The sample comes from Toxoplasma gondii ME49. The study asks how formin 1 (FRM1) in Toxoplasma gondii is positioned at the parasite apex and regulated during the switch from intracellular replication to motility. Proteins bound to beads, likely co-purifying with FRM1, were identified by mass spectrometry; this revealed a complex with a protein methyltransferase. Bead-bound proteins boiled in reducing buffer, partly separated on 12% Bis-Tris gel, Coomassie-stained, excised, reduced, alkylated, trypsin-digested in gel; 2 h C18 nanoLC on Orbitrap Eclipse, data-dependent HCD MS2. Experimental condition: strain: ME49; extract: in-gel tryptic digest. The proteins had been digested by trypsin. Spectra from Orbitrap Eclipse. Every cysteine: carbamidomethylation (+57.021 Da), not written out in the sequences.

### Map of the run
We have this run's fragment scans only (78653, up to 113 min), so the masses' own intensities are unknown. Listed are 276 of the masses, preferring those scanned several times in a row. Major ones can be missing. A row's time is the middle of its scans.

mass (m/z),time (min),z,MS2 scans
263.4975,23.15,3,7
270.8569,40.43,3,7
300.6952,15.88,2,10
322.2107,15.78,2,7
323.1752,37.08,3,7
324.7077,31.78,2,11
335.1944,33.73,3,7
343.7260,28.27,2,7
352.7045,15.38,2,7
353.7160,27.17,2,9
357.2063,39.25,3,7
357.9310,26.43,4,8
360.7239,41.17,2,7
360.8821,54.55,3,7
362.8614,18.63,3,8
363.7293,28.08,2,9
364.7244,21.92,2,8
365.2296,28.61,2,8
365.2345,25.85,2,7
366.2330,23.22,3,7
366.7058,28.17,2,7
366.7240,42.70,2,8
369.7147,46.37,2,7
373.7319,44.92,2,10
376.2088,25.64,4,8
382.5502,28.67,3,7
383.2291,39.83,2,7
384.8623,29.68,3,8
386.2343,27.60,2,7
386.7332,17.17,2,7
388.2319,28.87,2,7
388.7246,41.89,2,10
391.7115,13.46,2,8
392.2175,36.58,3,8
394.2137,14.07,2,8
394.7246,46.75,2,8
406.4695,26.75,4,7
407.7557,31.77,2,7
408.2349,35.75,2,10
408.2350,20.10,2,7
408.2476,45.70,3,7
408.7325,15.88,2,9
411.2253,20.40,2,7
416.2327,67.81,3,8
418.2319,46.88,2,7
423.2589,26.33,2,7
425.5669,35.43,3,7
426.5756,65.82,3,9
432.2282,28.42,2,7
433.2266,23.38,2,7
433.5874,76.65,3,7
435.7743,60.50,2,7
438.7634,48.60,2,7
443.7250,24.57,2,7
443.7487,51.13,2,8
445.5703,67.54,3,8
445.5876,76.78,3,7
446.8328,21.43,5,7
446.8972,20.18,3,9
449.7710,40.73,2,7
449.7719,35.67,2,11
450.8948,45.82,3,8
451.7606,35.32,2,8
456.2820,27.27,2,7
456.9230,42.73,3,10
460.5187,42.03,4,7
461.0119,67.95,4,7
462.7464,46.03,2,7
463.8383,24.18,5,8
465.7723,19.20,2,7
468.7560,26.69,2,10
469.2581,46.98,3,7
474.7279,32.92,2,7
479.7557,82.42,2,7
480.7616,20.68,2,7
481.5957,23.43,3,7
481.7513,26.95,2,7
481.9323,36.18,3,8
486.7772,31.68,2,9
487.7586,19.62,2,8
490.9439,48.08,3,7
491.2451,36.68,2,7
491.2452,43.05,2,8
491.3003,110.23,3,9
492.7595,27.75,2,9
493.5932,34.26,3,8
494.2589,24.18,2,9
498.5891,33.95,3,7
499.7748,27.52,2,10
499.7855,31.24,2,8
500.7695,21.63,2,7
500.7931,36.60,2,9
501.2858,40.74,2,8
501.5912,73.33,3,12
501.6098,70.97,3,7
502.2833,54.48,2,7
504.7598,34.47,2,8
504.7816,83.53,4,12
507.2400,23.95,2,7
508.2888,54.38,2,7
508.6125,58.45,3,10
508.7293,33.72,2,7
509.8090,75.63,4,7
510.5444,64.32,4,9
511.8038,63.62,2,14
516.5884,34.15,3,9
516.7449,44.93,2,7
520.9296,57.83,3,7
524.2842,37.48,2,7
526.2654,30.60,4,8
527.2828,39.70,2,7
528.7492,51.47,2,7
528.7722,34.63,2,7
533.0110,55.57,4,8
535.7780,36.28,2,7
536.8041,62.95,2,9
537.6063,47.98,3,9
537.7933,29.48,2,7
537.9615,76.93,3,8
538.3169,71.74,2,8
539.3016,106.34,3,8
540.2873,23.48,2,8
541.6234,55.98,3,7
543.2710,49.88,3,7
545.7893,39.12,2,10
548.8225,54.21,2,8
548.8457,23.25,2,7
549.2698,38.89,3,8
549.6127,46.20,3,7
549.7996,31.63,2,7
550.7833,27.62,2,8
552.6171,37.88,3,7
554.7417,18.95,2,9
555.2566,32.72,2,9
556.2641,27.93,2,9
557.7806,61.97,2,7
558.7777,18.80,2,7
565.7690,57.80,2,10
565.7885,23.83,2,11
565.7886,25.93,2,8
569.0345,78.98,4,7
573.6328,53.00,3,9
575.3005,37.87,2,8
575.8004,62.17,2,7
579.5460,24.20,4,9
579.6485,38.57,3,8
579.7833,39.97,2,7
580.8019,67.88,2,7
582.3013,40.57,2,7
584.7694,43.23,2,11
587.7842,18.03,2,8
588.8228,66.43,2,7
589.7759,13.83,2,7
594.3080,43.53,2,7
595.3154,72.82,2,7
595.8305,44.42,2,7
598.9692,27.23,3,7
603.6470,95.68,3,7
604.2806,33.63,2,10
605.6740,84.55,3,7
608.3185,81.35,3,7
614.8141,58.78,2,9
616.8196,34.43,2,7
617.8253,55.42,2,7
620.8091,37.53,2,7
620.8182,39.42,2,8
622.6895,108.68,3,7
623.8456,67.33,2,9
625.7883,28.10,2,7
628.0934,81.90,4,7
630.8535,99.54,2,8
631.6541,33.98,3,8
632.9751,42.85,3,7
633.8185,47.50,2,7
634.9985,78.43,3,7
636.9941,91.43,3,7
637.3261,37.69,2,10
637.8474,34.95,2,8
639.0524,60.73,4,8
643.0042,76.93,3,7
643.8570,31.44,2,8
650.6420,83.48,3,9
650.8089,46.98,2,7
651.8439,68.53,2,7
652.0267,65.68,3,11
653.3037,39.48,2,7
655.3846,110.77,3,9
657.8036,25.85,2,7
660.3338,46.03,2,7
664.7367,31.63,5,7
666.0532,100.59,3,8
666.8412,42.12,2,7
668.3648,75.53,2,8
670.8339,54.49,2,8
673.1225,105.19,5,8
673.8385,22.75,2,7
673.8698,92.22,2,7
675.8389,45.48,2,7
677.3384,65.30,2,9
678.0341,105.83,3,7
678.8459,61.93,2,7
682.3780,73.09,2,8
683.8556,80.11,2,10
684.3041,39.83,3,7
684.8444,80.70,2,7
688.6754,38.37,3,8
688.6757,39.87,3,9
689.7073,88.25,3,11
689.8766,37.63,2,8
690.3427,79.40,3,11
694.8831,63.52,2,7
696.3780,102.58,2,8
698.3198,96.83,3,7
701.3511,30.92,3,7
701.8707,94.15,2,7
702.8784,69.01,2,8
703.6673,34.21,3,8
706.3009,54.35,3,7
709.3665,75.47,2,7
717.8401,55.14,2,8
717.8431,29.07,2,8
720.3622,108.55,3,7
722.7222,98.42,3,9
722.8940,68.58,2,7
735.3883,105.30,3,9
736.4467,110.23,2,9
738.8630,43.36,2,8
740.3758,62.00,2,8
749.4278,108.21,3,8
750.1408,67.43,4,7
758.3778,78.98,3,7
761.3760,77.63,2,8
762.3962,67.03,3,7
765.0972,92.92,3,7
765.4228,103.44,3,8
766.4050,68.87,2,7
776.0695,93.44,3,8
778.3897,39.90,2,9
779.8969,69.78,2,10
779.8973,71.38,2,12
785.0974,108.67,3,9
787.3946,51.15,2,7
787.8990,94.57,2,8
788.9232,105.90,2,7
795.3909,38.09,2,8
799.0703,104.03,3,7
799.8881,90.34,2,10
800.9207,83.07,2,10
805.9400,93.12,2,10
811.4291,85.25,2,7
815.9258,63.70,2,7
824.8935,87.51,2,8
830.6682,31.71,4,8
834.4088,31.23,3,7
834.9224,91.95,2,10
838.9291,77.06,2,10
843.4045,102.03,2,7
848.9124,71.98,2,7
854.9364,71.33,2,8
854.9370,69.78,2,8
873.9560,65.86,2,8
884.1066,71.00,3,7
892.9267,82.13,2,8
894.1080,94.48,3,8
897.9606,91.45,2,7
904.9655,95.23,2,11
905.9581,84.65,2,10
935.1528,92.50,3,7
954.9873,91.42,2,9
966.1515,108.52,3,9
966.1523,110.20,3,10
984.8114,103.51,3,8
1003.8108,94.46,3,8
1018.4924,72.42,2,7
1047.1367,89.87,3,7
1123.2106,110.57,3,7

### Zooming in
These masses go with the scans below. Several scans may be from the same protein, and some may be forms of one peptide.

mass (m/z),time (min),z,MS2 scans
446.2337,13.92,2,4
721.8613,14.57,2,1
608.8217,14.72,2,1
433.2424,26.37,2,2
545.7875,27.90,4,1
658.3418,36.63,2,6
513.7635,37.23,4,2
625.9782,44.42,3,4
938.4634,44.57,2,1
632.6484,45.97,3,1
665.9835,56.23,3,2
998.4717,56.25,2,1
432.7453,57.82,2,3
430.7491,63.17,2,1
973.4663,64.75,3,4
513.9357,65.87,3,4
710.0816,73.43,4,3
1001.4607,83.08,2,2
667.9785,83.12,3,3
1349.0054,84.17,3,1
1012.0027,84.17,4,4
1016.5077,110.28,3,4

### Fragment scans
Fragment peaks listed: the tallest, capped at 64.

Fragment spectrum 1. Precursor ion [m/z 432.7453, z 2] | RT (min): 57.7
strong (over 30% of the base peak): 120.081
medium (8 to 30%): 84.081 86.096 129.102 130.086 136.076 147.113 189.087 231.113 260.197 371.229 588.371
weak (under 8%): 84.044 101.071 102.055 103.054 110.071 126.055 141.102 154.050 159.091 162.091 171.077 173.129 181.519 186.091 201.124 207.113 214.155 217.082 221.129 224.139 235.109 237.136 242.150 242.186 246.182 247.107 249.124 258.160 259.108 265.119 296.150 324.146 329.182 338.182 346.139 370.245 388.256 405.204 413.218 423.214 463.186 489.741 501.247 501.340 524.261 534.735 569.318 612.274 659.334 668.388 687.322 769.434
ID: EFSLQLK
ID confidence: probable
From: Histone deacetylase (HDAC3, A0A125YPH4)
Peak assignments: {"Imm-F": 120.081, "y5": 588.371, "y1": 147.113, "Imm-L/I": 86.096, "y3-NH3": 371.229, "Imm-K-NH3": 84.081, "y1-H2O": 129.102, "y2": 260.197, "y1-NH3": 130.086, "a2": 249.124, "internal SLQ": 329.182, "internal SL-CO": 173.129, "Imm-Q": 101.071, "y3-H2O": 370.245, "y3": 388.256, "y4": 501.340, "internal FS-CO": 207.113, "Imm-E-H2O": 84.044, "internal LQ": 242.150, "a1": 102.055, "b3-H2O": 346.139, "internal SL": 201.124, "b2-H2O": 259.108, "internal LQ-CO": 214.155, "y2-H2O": 242.186, "internal FS": 235.109}

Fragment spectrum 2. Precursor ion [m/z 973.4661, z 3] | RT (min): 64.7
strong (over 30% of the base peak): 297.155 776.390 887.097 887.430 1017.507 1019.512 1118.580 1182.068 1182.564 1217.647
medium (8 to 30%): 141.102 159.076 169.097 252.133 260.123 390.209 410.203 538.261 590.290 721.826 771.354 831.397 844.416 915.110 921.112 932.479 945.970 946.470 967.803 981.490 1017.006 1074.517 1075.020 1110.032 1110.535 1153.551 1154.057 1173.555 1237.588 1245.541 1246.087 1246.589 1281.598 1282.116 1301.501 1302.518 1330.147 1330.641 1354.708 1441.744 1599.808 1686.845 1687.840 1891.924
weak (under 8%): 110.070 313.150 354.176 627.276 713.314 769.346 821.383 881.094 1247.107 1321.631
ID: TGTPAQGSADAAGFSSASHVVSGVSVAEGGTR
ID confidence: secure
From: Uncharacterized protein (TGME49_235340, S8EWI7)
Peak assignments: {"y12": 1118.580, "y26++ isotope": 1182.564, "y29+++ isotope": 887.430, "y11": 1019.512, "y26++": 1182.068, "y13": 1217.647, "y29+++": 887.097, "y22++ isotope": 1017.507, "y8": 776.390, "internal PAQ": 297.155, "y20++ isotope": 946.470, "y27++ isotope": 1246.589, "y29++ isotope": 1330.641, "y10": 932.479, "y25++ isotope": 1154.057, "y24++ isotope": 1110.535, "y27-NH3++": 1237.588, "y23++ isotope": 1075.020, "y22++": 1017.006, "y21++": 981.490, "y4": 390.209, "y20++": 945.970, "y14": 1354.708, "y26-NH3++": 1173.555, "y25++": 1153.551, "y15": 1441.744, "y23++": 1074.517, "y6": 590.290, "y27++": 1246.087, "y24++": 1110.032, "b6-H2O": 538.261, "b3": 260.123, "internal PA": 169.097, "y18 isotope": 1687.840, "internal PA-CO": 141.102, "b9": 771.354, "y29++": 1330.147, "prec-NH3+++": 967.803, "y17": 1599.808, "y28++": 1281.598, "b2": 159.076, "b5-H2O": 410.203, "y18": 1686.845, "y29-NH3++": 1321.631, "Imm-H": 110.070, "internal PAQG": 354.176}

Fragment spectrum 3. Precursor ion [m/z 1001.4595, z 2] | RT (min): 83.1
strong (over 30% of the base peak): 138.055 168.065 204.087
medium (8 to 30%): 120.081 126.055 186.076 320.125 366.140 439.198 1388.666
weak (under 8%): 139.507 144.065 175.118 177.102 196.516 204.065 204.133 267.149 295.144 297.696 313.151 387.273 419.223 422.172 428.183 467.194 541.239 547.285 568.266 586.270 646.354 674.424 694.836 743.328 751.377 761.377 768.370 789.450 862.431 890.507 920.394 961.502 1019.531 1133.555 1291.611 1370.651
ID: FGDFFPGTGDVTDVGASQGK
ID confidence: secure
From: Histone deacetylase (HDAC3, A0A125YPH4)
Peak assignments: {"y15": 1388.666, "b3": 320.125, "Imm-F": 120.081, "a4": 439.198, "y15++": 694.836, "y12": 1133.555, "y6": 547.285, "b4": 467.194, "y15-H2O": 1370.651, "y9": 862.431, "y7": 646.354, "a2": 177.102, "y14": 1291.611, "y10": 961.502, "y4": 419.223, "y16++": 768.370, "y8": 761.377, "internal PGTG": 313.151, "y2": 204.133}

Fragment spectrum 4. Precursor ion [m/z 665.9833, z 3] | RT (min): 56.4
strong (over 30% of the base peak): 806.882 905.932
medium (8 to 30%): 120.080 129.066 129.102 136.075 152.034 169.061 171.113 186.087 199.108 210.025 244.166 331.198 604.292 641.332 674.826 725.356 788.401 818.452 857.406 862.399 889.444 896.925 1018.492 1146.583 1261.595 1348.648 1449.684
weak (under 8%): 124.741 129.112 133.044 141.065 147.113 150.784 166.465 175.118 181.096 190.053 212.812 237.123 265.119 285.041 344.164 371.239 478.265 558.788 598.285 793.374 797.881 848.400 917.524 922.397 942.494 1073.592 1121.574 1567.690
ID: GQPTYTSDKETFYFSPK
ID confidence: secure
From: Uncharacterized protein (TGME49_235340, S8EWI7)
Peak assignments: {"y15++": 905.932, "y13++": 806.882, "y14++": 857.406, "b2": 186.087, "y2": 244.166, "b2-NH3": 169.061, "y15+++": 604.292, "y5": 641.332, "Imm-Y": 136.075, "y8": 1018.492, "y3": 331.198, "y12++": 725.356, "y11": 1348.648, "y15-H2O++": 896.925, "y1-H2O": 129.102, "internal PT": 199.108, "y12": 1449.684, "y10": 1261.595, "y6": 788.401, "internal PT-CO": 171.113, "Imm-F": 120.080, "y7": 889.444, "y11++": 674.826, "y9": 1146.583, "y14-H2O++": 848.400, "y1": 147.113, "y4": 478.265, "y13-H2O++": 797.881, "internal TY-CO": 237.123, "internal TY": 265.119, "internal PT-H2O": 181.096}

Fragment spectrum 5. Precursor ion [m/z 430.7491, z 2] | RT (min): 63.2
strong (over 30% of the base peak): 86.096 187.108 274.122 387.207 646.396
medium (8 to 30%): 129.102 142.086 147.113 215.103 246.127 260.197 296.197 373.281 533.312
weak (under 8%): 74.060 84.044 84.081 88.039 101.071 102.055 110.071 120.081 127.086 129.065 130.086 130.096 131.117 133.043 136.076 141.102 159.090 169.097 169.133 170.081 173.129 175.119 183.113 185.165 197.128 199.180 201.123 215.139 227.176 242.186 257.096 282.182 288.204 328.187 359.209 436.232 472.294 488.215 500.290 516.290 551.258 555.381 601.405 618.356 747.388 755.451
ID: LVDCLLK
ID confidence: uncertain
From: Phosphatidylinositol 3-and 4-kinase (TGME49_215700, S8EZ97), if the peptide is right
Peak assignments: {"Imm-L/I": 86.096, "internal CLL": 387.207, "y4": 533.312, "y1": 147.113, "y2": 260.197, "y3": 373.281, "y1-H2O": 129.102, "Imm-K-NH3": 84.081, "y1-NH3": 130.086, "Imm-D": 88.039, "y2-H2O": 242.186, "a2": 185.165, "y4-NH3": 516.290, "Imm-C(cam)": 133.043, "b3": 328.187, "b4": 488.215}

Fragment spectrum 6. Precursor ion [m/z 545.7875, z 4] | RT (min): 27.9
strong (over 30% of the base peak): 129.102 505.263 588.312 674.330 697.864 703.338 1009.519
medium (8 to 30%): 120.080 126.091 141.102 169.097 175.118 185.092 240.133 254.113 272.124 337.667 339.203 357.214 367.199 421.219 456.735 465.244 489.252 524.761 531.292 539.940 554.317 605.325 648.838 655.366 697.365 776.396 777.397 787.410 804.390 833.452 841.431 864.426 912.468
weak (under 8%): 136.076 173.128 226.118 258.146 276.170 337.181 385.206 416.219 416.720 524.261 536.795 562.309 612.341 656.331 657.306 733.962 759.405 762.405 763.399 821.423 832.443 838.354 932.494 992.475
ID: KCTVQGLPSSLPAGETGHGKR
ID confidence: secure
From: Uncharacterized protein (TGME49_235340, S8EWI7)
Peak assignments: {"y10": 1009.519, "y10++": 505.263, "b6": 674.330, "y14++ isotope": 697.864, "y14++": 697.365, "y1": 175.118, "internal PSS-H2O": 254.113, "b7": 787.410, "y8": 841.431, "internal PSS": 272.124, "y9": 912.468, "y14+++": 465.244, "y13++": 648.838, "y6": 655.366, "b6++": 337.667, "y12++": 605.325, "y8++": 421.219, "y9++": 456.735, "internal PS": 185.092, "b4": 489.252, "internal PA": 169.097, "y5": 554.317, "internal PA-CO": 141.102, "internal LPAG": 339.203, "y10+++": 337.181, "internal PAG": 226.118, "b15++": 763.399, "b6-NH3": 657.306, "b7-H2O++": 385.206}
Probably mixed in: LRFEEEKDGGGLER (3+), giving y5 531.292, y6 588.312, y7 703.338, b6 804.390

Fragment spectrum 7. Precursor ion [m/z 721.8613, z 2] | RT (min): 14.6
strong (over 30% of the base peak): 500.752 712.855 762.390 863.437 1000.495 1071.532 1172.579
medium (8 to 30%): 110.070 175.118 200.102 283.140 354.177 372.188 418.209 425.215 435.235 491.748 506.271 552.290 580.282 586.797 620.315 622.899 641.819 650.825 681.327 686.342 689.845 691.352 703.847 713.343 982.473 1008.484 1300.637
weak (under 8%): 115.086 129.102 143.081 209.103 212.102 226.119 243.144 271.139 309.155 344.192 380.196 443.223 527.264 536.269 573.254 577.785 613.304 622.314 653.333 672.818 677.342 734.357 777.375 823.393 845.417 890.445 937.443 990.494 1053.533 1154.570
ID: AAGATAHTAANAPYR
ID confidence: secure
From: Histone deacetylase (HDAC3, A0A125YPH4)
Peak assignments: {"y9": 1000.495, "y8": 863.437, "prec-H2O++": 712.855, "y7": 762.390, "y10": 1071.532, "y11": 1172.579, "y9++": 500.752, "y13++": 650.825, "y6": 691.352, "y9-H2O++": 491.748, "b3": 200.102, "y3": 435.235, "b7": 580.282, "b5-H2O": 354.177, "Imm-H": 110.070, "b8": 681.327, "y1": 175.118, "y9-H2O": 982.473, "y3-NH3": 418.209, "y14++": 686.342, "b5": 372.188, "y13-H2O++": 641.819, "a7": 552.290, "y4": 506.271, "y11++": 586.797, "b12": 1008.484, "prec-NH3++": 713.343, "y5": 620.315, "b6-H2O": 425.215, "y13": 1300.637, "internal NAP": 283.140, "a4": 243.144, "y11-H2O++": 577.785, "y10-H2O++": 527.264, "internal AH": 209.103, "b4": 271.139, "b11": 937.443, "y14-H2O++": 677.342, "y10++": 536.269, "y8-H2O": 845.417, "y12-H2O++": 613.304, "y10-H2O": 1053.533, "b6": 443.223, "a8": 653.333, "y11-H2O": 1154.570, "b2": 143.081, "y12++": 622.314, "a2": 115.086, "b9-H2O": 734.357, "a5": 344.192}

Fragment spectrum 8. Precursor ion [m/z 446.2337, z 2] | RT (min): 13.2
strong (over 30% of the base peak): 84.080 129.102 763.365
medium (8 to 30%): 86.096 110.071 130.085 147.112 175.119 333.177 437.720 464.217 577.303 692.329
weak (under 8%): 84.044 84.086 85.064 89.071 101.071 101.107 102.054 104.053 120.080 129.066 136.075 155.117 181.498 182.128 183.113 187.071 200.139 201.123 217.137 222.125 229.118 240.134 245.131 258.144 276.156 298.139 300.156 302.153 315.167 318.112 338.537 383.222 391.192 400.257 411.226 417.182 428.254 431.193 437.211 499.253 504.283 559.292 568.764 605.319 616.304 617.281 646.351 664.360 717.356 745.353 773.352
ID: KADLMGEK
ID confidence: secure
From: Uncharacterized protein (TGME49_235340, S8EWI7)
Peak assignments: {"Imm-K-NH3": 84.080, "y7": 763.365, "y1-H2O": 129.102, "y6": 692.329, "prec-NH3++": 437.720, "y3": 333.177, "y1": 147.112, "y5": 577.303, "y1-NH3": 130.085, "y4": 464.217, "Imm-L/I": 86.096, "Imm-E": 102.054, "b7": 745.353, "b3-NH3": 298.139, "internal ADL": 300.156, "b3": 315.167, "y2-H2O": 258.144, "Imm-E-H2O": 84.044, "internal AD": 187.071, "internal LM-CO": 217.137, "a1": 101.107, "internal ADLM": 431.193, "y2": 276.156, "b2-NH3": 183.113, "b4-NH3": 411.226, "b4": 428.254, "b2": 200.139, "internal LM": 245.131, "a4": 400.257, "internal DL": 229.118, "b5": 559.292, "internal LMG": 302.153, "b2-H2O": 182.128, "a7": 717.356, "internal DL-CO": 201.123, "internal MGE": 318.112, "internal DLMG": 417.182, "Imm-M": 104.053}

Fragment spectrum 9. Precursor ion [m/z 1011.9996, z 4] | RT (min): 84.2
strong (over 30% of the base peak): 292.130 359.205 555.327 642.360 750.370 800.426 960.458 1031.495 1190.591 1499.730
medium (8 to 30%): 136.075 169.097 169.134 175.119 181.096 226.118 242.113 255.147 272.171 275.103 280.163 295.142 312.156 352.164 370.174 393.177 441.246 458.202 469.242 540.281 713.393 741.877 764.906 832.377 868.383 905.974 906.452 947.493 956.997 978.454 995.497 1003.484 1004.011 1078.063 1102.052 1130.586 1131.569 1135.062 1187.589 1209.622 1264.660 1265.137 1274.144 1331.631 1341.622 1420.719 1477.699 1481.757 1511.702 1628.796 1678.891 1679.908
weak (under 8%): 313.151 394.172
ID: YQTPGSSFPLSATRPVETSPVTLEPAGSGVACSASPVSPR
ID confidence: probable
From: Uncharacterized protein (TGME49_235340, S8EWI7)
Peak assignments: {"y16": 1499.730, "y10": 1031.495, "y5": 555.327, "y9": 960.458, "y6": 642.360, "y8": 800.426, "b2": 292.130, "y16++": 750.370, "y3": 359.205, "y12": 1187.589, "Imm-Y": 136.075, "b3": 393.177, "y14": 1331.631, "y2": 272.171, "y7": 713.393, "b19-NH3++": 995.497, "b24-NH3++": 1265.137, "internal PAG": 226.118, "y4-NH3": 441.246, "b21++": 1102.052, "internal PAGSGV": 469.242, "b28-H2O++": 1420.719, "b2-NH3": 275.103, "internal PA": 169.097, "b8": 868.383, "y1": 175.119, "y2-NH3": 255.147, "internal PAGSG": 370.174, "internal PGS": 242.113, "internal PAGS": 313.151}

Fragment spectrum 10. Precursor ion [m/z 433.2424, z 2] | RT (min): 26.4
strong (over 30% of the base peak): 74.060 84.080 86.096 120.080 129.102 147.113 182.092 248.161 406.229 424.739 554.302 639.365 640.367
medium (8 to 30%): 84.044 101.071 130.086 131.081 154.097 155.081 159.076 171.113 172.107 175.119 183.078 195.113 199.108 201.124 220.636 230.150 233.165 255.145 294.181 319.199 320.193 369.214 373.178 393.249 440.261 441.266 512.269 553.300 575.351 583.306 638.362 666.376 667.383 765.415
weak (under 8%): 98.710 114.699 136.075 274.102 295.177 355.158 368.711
ID: QALFSATK
ID confidence: secure
From: Uncharacterized protein (TGME49_235340, S8EWI7)
Peak assignments: {"Imm-L/I": 86.096, "Imm-F": 120.080, "y1-H2O": 129.102, "y1": 147.113, "Imm-T": 74.060, "y4": 406.229, "b2-H2O": 182.092, "Imm-K-NH3": 84.080, "y2": 248.161, "Imm-Q-NH3": 84.044, "y7++": 369.214, "y1-NH3": 130.086, "y5": 553.300, "y3": 319.199, "y2-H2O": 230.150, "a1": 101.071, "b2-NH3": 183.078, "y6": 666.376, "a2": 172.107, "b3-H2O": 295.177}

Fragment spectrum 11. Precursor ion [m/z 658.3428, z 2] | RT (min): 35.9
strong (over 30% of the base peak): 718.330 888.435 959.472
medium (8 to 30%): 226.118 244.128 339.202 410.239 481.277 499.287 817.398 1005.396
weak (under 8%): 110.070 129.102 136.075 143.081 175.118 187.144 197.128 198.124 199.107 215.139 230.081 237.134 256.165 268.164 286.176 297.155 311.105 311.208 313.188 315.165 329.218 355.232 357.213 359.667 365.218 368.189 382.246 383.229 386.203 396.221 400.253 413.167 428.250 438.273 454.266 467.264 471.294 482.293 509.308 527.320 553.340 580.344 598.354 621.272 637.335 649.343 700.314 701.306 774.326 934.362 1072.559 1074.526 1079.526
ID: AATLAAVPSQACR
ID confidence: secure
From: Uncharacterized protein (TGME49_235340, S8EWI7)
Peak assignments: {"y6": 718.330, "y8": 888.435, "y9": 959.472, "y7": 817.398, "b6-H2O": 481.277, "b3-H2O": 226.118, "b3": 244.128, "b5-H2O": 410.239, "b4-H2O": 339.202, "b6": 499.287, "b4": 357.213, "b5": 428.250, "y10": 1072.559, "b7-H2O": 580.344, "y6-NH3": 701.306, "y1": 175.118, "internal ATL": 286.176, "internal AVP": 268.164, "internal LAA": 256.165, "a4": 329.218, "internal TL": 215.139, "a6": 471.294, "internal TL-CO": 187.144, "y5": 621.272, "b7": 598.354, "b2": 143.081, "internal LAAV": 355.232, "a5": 400.253, "y6++": 359.667, "internal VP": 197.128, "prec-H2O++": 649.343, "y6-H2O": 700.314}

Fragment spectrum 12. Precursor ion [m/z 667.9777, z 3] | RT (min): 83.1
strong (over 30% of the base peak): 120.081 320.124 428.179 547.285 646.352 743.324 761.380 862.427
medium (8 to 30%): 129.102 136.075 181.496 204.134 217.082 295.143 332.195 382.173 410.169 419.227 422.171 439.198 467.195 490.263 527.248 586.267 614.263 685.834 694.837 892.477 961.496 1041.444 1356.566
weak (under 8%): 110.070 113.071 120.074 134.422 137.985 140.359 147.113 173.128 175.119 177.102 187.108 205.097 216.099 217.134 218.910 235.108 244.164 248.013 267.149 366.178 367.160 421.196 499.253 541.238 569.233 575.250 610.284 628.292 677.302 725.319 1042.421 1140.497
Same neutral mass as scan 3, in a different charge state and at about the same time. Shared peaks include that scan's y2, y4, y6, y7, y8, y9, y10 and y15++.
ID: FGDFFPGTGDVTDVGASQGK
ID confidence: secure
From: Histone deacetylase (HDAC3, A0A125YPH4)
Peak assignments: {"y6": 547.285, "y9": 862.427, "internal PGTGD": 428.179, "y8": 761.380, "Imm-F": 120.081, "y7": 646.352, "b3": 320.124, "y15++": 694.837, "y4": 419.227, "b4": 467.195, "a4": 439.198, "b5": 614.263, "a5": 586.267, "y5": 490.263, "internal DFF": 410.169, "internal TD": 217.082, "y15-H2O++": 685.834, "y10": 961.496, "y2": 204.134, "internal FF": 295.143, "y3": 332.195, "b10": 1041.444, "b13": 1356.566, "y1-H2O": 129.102, "internal PGTGDV": 527.248, "y2-NH3": 187.108, "y1": 147.113, "internal FF-CO": 267.149, "b11": 1140.497, "a2": 177.102, "internal SQ": 216.099, "b2": 205.097}

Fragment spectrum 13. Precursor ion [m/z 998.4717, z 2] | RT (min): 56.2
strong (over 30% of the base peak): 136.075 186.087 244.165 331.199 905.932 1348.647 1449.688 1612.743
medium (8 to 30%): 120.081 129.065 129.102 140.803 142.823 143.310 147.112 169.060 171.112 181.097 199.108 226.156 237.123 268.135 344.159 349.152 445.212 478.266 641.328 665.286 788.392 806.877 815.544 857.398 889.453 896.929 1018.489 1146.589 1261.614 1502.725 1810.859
The same neutral mass as scan 4, at another charge and at about the same time. Recurring here: scan 4's y8, y9, y10, y11, y12, y13++, y14++ and y15++.
ID: GQPTYTSDKETFYFSPK
ID confidence: secure
From: Uncharacterized protein (TGME49_235340, S8EWI7)
Peak assignments: {"y2": 244.165, "y15++": 905.932, "y12": 1449.688, "y3": 331.199, "b2": 186.087, "y13": 1612.743, "Imm-Y": 136.075, "y11": 1348.647, "internal PT-H2O": 181.097, "internal PT": 199.108, "b2-NH3": 169.060, "y8": 1018.489, "y1-H2O": 129.102, "y9": 1146.589, "y5": 641.328, "internal PT-CO": 171.112, "y6": 788.392, "y13++": 806.877, "y14++": 857.398, "y1": 147.112, "y15": 1810.859, "y2-H2O": 226.156, "y7": 889.453, "y15-H2O++": 896.929, "y10": 1261.614, "y4": 478.266, "Imm-F": 120.081}

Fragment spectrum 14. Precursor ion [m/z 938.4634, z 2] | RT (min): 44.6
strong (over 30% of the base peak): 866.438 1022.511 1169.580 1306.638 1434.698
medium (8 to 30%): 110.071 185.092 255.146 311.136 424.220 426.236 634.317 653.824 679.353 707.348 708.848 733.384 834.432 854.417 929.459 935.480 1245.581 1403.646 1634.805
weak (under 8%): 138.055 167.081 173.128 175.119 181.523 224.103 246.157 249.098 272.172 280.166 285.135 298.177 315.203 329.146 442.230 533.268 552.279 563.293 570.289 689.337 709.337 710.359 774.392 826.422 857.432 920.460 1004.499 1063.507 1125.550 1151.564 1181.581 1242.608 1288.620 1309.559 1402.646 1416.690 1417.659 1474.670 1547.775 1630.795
ID: GSPSLQHFSTTVTSSSPR
ID confidence: secure
From: Uncharacterized protein (TGME49_235340, S8EWI7)
Peak assignments: {"y11": 1169.580, "y12": 1306.638, "y10": 1022.511, "y16++": 866.438, "y13": 1434.698, "prec-H2O++": 929.459, "y9": 935.480, "y12++": 653.824, "y6": 634.317, "y8": 834.432, "b5-H2O": 424.220, "b7": 707.348, "internal PSLQ": 426.236, "y2-NH3": 255.146, "internal SP": 185.092, "y13-H2O++": 708.848, "a7": 679.353, "Imm-H": 110.071, "b4-H2O": 311.136, "b8": 854.417, "y15": 1634.805, "y7": 733.384, "internal SP-H2O": 167.081, "y13-NH3": 1417.659, "internal PSLQHF": 710.359, "y2": 272.172, "b6-H2O": 552.279, "y1": 175.119, "y14": 1547.775, "y10-H2O": 1004.499, "b4": 329.146, "internal HF": 285.135, "y16-H2O++": 857.432, "b7-H2O": 689.337, "internal PSL-H2O": 280.166, "y11-H2O": 1151.564, "y5": 533.268, "y13-NH3++": 709.337, "internal PSLQH": 563.293, "y12-H2O": 1288.620, "b5": 442.230, "y13-H2O": 1416.690, "internal PSL": 298.177, "a8": 826.422, "b3-H2O": 224.103, "b6": 570.289, "y14++": 774.392, "b12": 1242.608}

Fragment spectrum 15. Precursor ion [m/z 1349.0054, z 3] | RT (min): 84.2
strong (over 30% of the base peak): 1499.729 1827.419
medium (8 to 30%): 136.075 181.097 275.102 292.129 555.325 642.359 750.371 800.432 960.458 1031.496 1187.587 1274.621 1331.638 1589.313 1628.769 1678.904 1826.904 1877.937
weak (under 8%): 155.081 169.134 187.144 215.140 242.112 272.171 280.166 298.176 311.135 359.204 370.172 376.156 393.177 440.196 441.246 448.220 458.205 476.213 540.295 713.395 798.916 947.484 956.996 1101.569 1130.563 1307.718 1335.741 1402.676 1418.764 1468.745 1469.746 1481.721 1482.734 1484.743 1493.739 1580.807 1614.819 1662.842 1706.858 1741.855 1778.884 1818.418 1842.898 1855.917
The same neutral mass as scan 9, in a different charge state and at about the same time. Shared peaks include scan 9's y7, y8, y9, y10, y12, y14, y16 and y16++.
ID: YQTPGSSFPLSATRPVETSPVTLEPAGSGVACSASPVSPR
ID confidence: secure
From: Uncharacterized protein (TGME49_235340, S8EWI7)
Peak assignments: {"y16": 1499.729, "y37++ isotope": 1827.419, "y10": 1031.496, "b2": 292.129, "y32++": 1589.313, "Imm-Y": 136.075, "y14": 1331.638, "y17": 1628.769, "y12": 1187.587, "y37++": 1826.904, "y9": 960.458, "y5": 555.325, "y16++": 750.371, "y13": 1274.621, "y6": 642.359, "b2-NH3": 275.102, "y8": 800.432, "b3": 393.177, "y15": 1402.676, "y19": 1842.898, "internal PLS": 298.176, "y18": 1741.855, "y2": 272.171, "y3": 359.204, "y16-H2O isotope": 1482.734, "y37-NH3++": 1818.418, "y32-NH3++": 1580.807, "y33++": 1662.842, "internal PLS-H2O": 280.166, "y7": 713.395, "y16-H2O": 1481.721, "internal PGS": 242.112, "y11": 1130.563, "internal PGSSF": 476.213, "y4-NH3": 441.246, "b14": 1493.739, "internal TL": 215.140, "internal PG": 155.081, "internal TL-CO": 187.144, "internal PAGSG": 370.172}

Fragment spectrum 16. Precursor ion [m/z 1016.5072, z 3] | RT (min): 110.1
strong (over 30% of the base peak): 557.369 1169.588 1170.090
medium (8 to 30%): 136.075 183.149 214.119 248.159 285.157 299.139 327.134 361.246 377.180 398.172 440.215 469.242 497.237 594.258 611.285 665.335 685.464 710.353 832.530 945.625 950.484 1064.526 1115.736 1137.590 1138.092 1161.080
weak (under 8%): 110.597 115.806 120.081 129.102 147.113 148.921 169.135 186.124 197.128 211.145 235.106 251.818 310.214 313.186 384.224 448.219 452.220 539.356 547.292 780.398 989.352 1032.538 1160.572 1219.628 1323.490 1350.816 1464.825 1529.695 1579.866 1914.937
ID: YYAVNVPLNDGM(+15.99)DDDSFVALFKPVITK
ID confidence: secure
From: Histone deacetylase (HDAC3, A0A125YPH4)
Peak assignments: {"y21++ isotope": 1170.090, "y21++": 1169.588, "y5": 557.369, "b3": 398.172, "b2": 327.134, "y21-CH4SO++ isotope": 1138.092, "y6": 685.464, "a2": 299.139, "Imm-Y": 136.075, "y21-CH4SO++": 1137.590, "y7": 832.530, "b6": 710.353, "y8": 945.625, "internal VN": 214.119, "y21-NH3++": 1161.080, "b5": 611.285, "b5-NH3": 594.258, "internal AVN": 285.157, "internal PLND": 440.215, "b4": 497.237, "y3": 361.246, "a4": 469.242, "internal PL-CO": 183.149, "y2": 248.159, "y10": 1115.736, "y19++": 1064.526, "internal VNV": 313.186, "internal YAVN": 448.219, "y14": 1579.866, "y21-H2O++": 1160.572, "y1-H2O": 129.102, "internal VN-CO": 186.124, "internal VPL": 310.214, "Imm-F": 120.081, "y13": 1464.825, "internal AVNV": 384.224, "internal YA": 235.106, "y5-H2O": 539.356, "internal PL": 211.145, "y1": 147.113, "internal VP": 197.128, "internal VP-CO": 169.135}

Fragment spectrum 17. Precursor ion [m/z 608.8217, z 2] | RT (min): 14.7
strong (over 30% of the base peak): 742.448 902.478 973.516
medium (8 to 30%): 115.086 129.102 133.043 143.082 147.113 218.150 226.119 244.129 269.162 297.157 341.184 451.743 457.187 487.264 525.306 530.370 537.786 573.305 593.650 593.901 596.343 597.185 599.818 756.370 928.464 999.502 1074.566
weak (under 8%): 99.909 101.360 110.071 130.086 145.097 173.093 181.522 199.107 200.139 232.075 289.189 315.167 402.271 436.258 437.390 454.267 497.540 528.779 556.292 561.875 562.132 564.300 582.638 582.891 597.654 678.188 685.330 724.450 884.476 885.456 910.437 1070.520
ID: AATACPDKLAAK
ID confidence: secure
From: Uncharacterized protein (TGME49_235340, S8EWI7)
Peak assignments: {"y7": 742.448, "y8": 902.478, "y9": 973.516, "y10++": 537.786, "y8++": 451.743, "b4-H2O": 297.157, "internal PDKLAA": 596.343, "y11++": 573.305, "y1": 147.113, "b3-H2O": 226.119, "b3": 244.129, "y1-H2O": 129.102, "b2": 143.082, "y9++": 487.264, "y2": 218.150, "internal PDK": 341.184, "y10": 1074.566, "internal PDKLA": 525.306, "Imm-C(cam)": 133.043, "y5": 530.370, "b9": 928.464, "b10": 999.502, "prec-H2O++": 599.818, "a2": 115.086, "b5-H2O": 457.187, "y10-H2O++": 528.779, "y3": 289.189, "internal AC": 232.075, "b4": 315.167, "y1-NH3": 130.086, "internal PDKL": 454.267, "b11": 1070.520, "y4": 402.271, "y11-H2O++": 564.300, "y8-NH3": 885.456, "y8-H2O": 884.476, "b9-H2O": 910.437, "y2-H2O": 200.139, "internal AT-CO": 145.097, "internal AT": 173.093}

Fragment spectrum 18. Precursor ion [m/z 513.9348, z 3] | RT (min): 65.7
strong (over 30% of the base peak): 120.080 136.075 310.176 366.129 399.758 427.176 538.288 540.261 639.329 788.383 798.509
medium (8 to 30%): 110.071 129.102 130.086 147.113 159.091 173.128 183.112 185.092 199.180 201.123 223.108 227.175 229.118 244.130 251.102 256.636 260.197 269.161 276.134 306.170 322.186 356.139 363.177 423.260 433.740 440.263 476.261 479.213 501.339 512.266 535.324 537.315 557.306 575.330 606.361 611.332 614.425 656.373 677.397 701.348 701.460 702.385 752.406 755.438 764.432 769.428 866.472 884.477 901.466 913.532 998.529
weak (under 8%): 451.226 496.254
ID: M(+15.99)AHALVLSYDLYK
ID confidence: secure
From: Histone deacetylase (HDAC3, A0A125YPH4)
Peak assignments: {"b6": 639.329, "y6": 788.383, "b5": 540.261, "internal SYD": 366.129, "Imm-Y": 136.075, "y2": 310.176, "b4": 427.176, "y4": 538.288, "y7": 901.466, "y1": 147.113, "y5": 701.348, "internal LS": 201.123, "y1-H2O": 129.102, "y3": 423.260, "a6": 611.332, "internal DL": 229.118, "internal SY-CO": 223.108, "b3": 356.139, "Imm-H": 110.071, "a5": 512.266, "b6-CH4SO": 575.330, "internal LSYD": 479.213, "b5-CH4SO": 476.261, "y1-NH3": 130.086, "b7": 752.406, "internal LS-H2O": 183.112, "internal SY": 251.102, "internal LS-CO": 173.128, "b4-CH4SO": 363.177}
Probably mixed in: LAHGYFSSAAGFALK (3+), giving y2 260.197, b3 322.186, y5 535.324, y6 606.361, y7 677.397, y8 764.432, y10 998.529

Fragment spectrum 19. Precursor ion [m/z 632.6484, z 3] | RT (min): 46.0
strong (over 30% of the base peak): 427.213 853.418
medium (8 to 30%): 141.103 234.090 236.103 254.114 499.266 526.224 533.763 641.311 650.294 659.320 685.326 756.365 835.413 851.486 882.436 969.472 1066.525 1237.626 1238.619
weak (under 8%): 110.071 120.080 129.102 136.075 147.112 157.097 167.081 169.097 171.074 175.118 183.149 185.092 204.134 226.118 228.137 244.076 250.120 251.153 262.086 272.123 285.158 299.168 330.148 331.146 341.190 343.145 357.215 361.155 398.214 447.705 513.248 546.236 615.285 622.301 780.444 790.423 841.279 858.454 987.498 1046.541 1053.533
ID: CTVQGLPSSLPAGETGHGK
ID confidence: secure
From: Uncharacterized protein (TGME49_235340, S8EWI7)
Peak assignments: {"y9": 853.418, "y9++": 427.213, "y7": 685.326, "b6": 659.320, "b7": 756.365, "internal PSS-H2O": 254.114, "y9-H2O": 835.413, "y5": 499.266, "b6-H2O": 641.311, "internal PA-CO": 141.103, "y13": 1237.626, "a2": 234.090, "b2": 262.086, "b3-H2O": 343.145, "internal PA": 169.097, "b2-H2O": 244.076, "internal PS": 185.092, "b3": 361.155, "internal VQG": 285.158, "y11": 1053.533, "internal PAG": 226.118, "b5": 546.236, "y4": 398.214, "internal VQ": 228.137, "Imm-H": 110.071, "internal PSS": 272.123, "internal PS-CO": 157.097, "y2": 204.134, "internal PS-H2O": 167.081, "y3": 341.190, "y1-H2O": 129.102, "y1": 147.112}

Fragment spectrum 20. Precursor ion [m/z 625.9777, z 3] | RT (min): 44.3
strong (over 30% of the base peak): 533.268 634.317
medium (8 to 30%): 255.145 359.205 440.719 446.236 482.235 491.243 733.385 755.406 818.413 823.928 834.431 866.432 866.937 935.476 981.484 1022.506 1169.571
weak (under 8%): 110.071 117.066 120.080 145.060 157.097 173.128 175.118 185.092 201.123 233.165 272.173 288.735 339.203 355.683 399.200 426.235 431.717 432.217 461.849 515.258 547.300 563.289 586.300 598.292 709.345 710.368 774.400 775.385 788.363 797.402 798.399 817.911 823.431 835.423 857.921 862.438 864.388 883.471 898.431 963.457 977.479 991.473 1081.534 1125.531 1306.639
The same neutral mass as scan 14, at another charge and at about the same time. Shared peaks include that scan's y7, y8, y9, y10, y11, y12, y14++ and y16++.
ID: GSPSLQHFSTTVTSSSPR
ID confidence: secure
From: Uncharacterized protein (TGME49_235340, S8EWI7)
Peak assignments: {"y6": 634.317, "y5": 533.268, "y7": 733.385, "y4": 446.236, "y16++ isotope": 866.937, "y10": 1022.506, "y16++": 866.432, "y3": 359.205, "y11": 1169.571, "y15++ isotope": 818.413, "y8": 834.431, "y2-NH3": 255.145, "y9": 935.476, "y15++": 817.911, "internal SP": 185.092, "internal SL": 201.123, "y14++": 774.400, "internal SL-CO": 173.128, "Imm-F": 120.080, "b11-H2O": 1125.531, "internal PSLQH": 563.289, "y13-NH3++": 709.345, "Imm-H": 110.071, "y12": 1306.639, "a2": 117.066, "internal PSLQ": 426.235, "y1": 175.118, "y2": 272.173, "y16-NH3++": 857.921, "b2": 145.060, "internal SP-CO": 157.097, "y5-H2O": 515.258}

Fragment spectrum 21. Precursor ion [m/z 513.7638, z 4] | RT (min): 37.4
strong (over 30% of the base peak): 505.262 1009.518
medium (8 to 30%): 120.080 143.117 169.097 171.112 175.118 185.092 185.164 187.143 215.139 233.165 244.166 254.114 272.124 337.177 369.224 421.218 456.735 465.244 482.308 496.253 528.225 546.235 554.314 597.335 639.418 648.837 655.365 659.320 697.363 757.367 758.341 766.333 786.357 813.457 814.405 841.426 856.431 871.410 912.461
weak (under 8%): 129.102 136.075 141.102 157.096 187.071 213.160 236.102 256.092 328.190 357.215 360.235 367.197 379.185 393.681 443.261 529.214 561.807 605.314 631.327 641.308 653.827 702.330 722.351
Against scan 6, this peptide measures about 128.09 Da lighter. Recurring here: that scan's y9++, y10, y10++, y10+++, y12++, y13++, y14++ and y14+++. Shifted by that mass: scan 6's b6 to 546.235 (b5 here), b7 to 659.320 (b6 here).
ID: CTVQGLPSSLPAGETGHGKR
ID confidence: secure
From: Uncharacterized protein (TGME49_235340, S8EWI7)
Peak assignments: {"y10++": 505.262, "y10": 1009.518, "y9": 912.461, "b5": 546.235, "y8": 841.426, "y14++": 697.363, "y14+++": 465.244, "y6": 655.365, "y10+++": 337.177, "internal PSS-H2O": 254.114, "b6": 659.320, "internal PSS": 272.124, "y1": 175.118, "y13++": 648.837, "y8++": 421.218, "internal GL-CO": 143.117, "internal GL": 171.112, "y9++": 456.735, "y10-H2O++": 496.253, "y5": 554.314, "internal PA": 169.097, "b5-H2O": 528.225, "internal PS": 185.092, "internal GE": 187.071, "b6-H2O": 641.308, "y3": 360.235, "y12++": 605.314, "a6": 631.327, "y11++": 561.807, "b5-NH3": 529.214, "y6++": 328.190, "internal PA-CO": 141.102, "internal PS-CO": 157.096}

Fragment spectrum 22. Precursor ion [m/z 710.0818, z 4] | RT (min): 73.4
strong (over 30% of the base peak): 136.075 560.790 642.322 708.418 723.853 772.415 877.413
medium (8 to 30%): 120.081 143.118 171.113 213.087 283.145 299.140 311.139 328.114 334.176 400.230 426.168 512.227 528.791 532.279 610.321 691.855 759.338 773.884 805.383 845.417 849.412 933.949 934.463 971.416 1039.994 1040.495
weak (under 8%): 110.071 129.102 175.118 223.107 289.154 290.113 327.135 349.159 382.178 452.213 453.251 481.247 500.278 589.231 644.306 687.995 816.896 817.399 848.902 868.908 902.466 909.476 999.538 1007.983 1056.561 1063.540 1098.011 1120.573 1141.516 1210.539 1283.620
ID: VAYFYDPDIGSYYYGPGHPM(+15.99)KPQR
ID confidence: secure
From: Histone deacetylase (HDAC3, A0A125YPH4)
Peak assignments: {"Imm-Y": 136.075, "y11++": 642.322, "y6": 772.415, "y10++": 560.790, "y12++": 723.853, "y6-CH4SO": 708.418, "y15++": 877.413, "internal YF-CO": 283.145, "y11-CH4SO++": 610.321, "y18++ isotope": 1040.495, "b8": 971.416, "internal DP": 213.087, "y9++": 532.279, "y15-CH4SO++": 845.417, "y3": 400.230, "b6": 759.338, "y12-CH4SO++": 691.855, "internal YF": 311.139, "b3": 334.176, "Imm-F": 120.081, "b2": 171.113, "a2": 143.118, "y10-CH4SO++": 528.791, "y13++": 805.383, "internal FYD": 426.168, "internal YY-CO": 299.140, "y18++": 1039.994, "internal DPD": 328.114, "y16++": 933.949, "y10": 1120.573, "b4": 481.247, "internal YFYD": 589.231, "y15-NH3++": 868.908, "b11-H2O": 1210.539, "a4": 453.251, "y14++": 848.902, "y14-CH4SO++ isotope": 817.399, "y9": 1063.540, "y9-CH4SO++": 500.278, "b5": 644.306, "Imm-H": 110.071, "y1": 175.118, "y14-CH4SO++": 816.896, "b10": 1141.516, "y11": 1283.620, "internal AYF": 382.178, "y7": 909.476, "internal YY": 327.135}

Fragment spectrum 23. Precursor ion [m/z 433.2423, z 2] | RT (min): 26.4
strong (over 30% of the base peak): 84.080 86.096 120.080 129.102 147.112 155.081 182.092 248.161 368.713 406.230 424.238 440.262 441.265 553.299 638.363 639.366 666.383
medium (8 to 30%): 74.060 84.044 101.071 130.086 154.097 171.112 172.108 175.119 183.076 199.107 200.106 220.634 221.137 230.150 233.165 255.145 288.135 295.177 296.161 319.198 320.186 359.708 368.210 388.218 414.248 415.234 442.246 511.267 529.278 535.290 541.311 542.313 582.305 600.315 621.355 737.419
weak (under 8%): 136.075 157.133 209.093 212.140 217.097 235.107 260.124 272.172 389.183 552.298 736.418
The same precursor as scan 10 and at about the same time. Recurring here: that scan's y1, y2, y3, y4, y5 and y6.
ID: QALFSATK
ID confidence: secure
From: Uncharacterized protein (TGME49_235340, S8EWI7)
Peak assignments: {"Imm-F": 120.080, "Imm-L/I": 86.096, "y5": 553.299, "y4": 406.230, "y2": 248.161, "prec-H2O++": 424.238, "y1": 147.112, "y1-H2O": 129.102, "b2-H2O": 182.092, "Imm-K-NH3": 84.080, "y6": 666.383, "y1-NH3": 130.086, "b3-H2O": 295.177, "Imm-Q-NH3": 84.044, "y3": 319.198, "y2-H2O": 230.150, "b3-NH3": 296.161, "b4-H2O": 442.246, "b5-H2O": 529.278, "a2": 172.108, "a1": 101.071, "b6-H2O": 600.315, "y7": 737.419, "b2": 200.106, "b2-NH3": 183.076, "Imm-T": 74.060, "y5-H2O": 535.290, "y4-H2O": 388.218, "internal FS": 235.107, "internal FS-H2O": 217.097, "internal SAT": 260.124}

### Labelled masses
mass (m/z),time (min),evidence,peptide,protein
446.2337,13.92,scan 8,KADLMGEK,Uncharacterized protein (S8EWI7)
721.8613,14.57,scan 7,AAGATAHTAANAPYR,HDAC3
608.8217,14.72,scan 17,AATACPDKLAAK,Uncharacterized protein (S8EWI7)
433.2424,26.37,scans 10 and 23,QALFSATK,Uncharacterized protein (S8EWI7)
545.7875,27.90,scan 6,KCTVQGLPSSLPAGETGHGKR,Uncharacterized protein (S8EWI7)
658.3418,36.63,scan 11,AATLAAVPSQACR,Uncharacterized protein (S8EWI7)
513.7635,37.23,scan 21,CTVQGLPSSLPAGETGHGKR,Uncharacterized protein (S8EWI7)
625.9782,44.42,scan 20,GSPSLQHFSTTVTSSSPR,Uncharacterized protein (S8EWI7)
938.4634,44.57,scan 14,GSPSLQHFSTTVTSSSPR,Uncharacterized protein (S8EWI7)
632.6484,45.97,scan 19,CTVQGLPSSLPAGETGHGK,Uncharacterized protein (S8EWI7)
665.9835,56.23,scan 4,GQPTYTSDKETFYFSPK,Uncharacterized protein (S8EWI7)
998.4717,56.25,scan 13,GQPTYTSDKETFYFSPK,Uncharacterized protein (S8EWI7)
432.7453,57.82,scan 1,EFSLQLK,HDAC3
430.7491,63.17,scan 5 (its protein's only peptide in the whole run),LVDCLLK (uncertain),"Phosphatidylinositol 3-and 4-kinase (S8EZ97), if the peptide is right (rests on one peptide)"
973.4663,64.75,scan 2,TGTPAQGSADAAGFSSASHVVSGVSVAEGGTR,Uncharacterized protein (S8EWI7)
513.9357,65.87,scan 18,M(+15.99)AHALVLSYDLYK,HDAC3
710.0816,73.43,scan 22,VAYFYDPDIGSYYYGPGHPM(+15.99)KPQR,HDAC3
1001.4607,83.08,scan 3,FGDFFPGTGDVTDVGASQGK,HDAC3
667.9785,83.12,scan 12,FGDFFPGTGDVTDVGASQGK,HDAC3
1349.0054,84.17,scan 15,YQTPGSSFPLSATRPVETSPVTLEPAGSGVACSASPVSPR,Uncharacterized protein (S8EWI7)
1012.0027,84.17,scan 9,YQTPGSSFPLSATRPVETSPVTLEPAGSGVACSASPVSPR,Uncharacterized protein (S8EWI7)
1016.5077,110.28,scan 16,YYAVNVPLNDGM(+15.99)DDDSFVALFKPVITK,HDAC3

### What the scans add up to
- Scans 1, 3, 7, 12, 16, 18 and 22: 6 peptides of Histone deacetylase (HDAC3, A0A125YPH4). These scans cover residues 10-33, 36-48, 85-91, 202-248 and 415-429 of its 451 residues.
- Scans 2, 4, 6, 8, 9, 10, 11, 13, 14, 15, 17, 19, 20, 21 and 23: 11 peptides of Uncharacterized protein (TGME49_235340, S8EWI7). These scans cover residues 17-66, 75-87, 104-163, 191-207 and 213-241 of its 720 residues.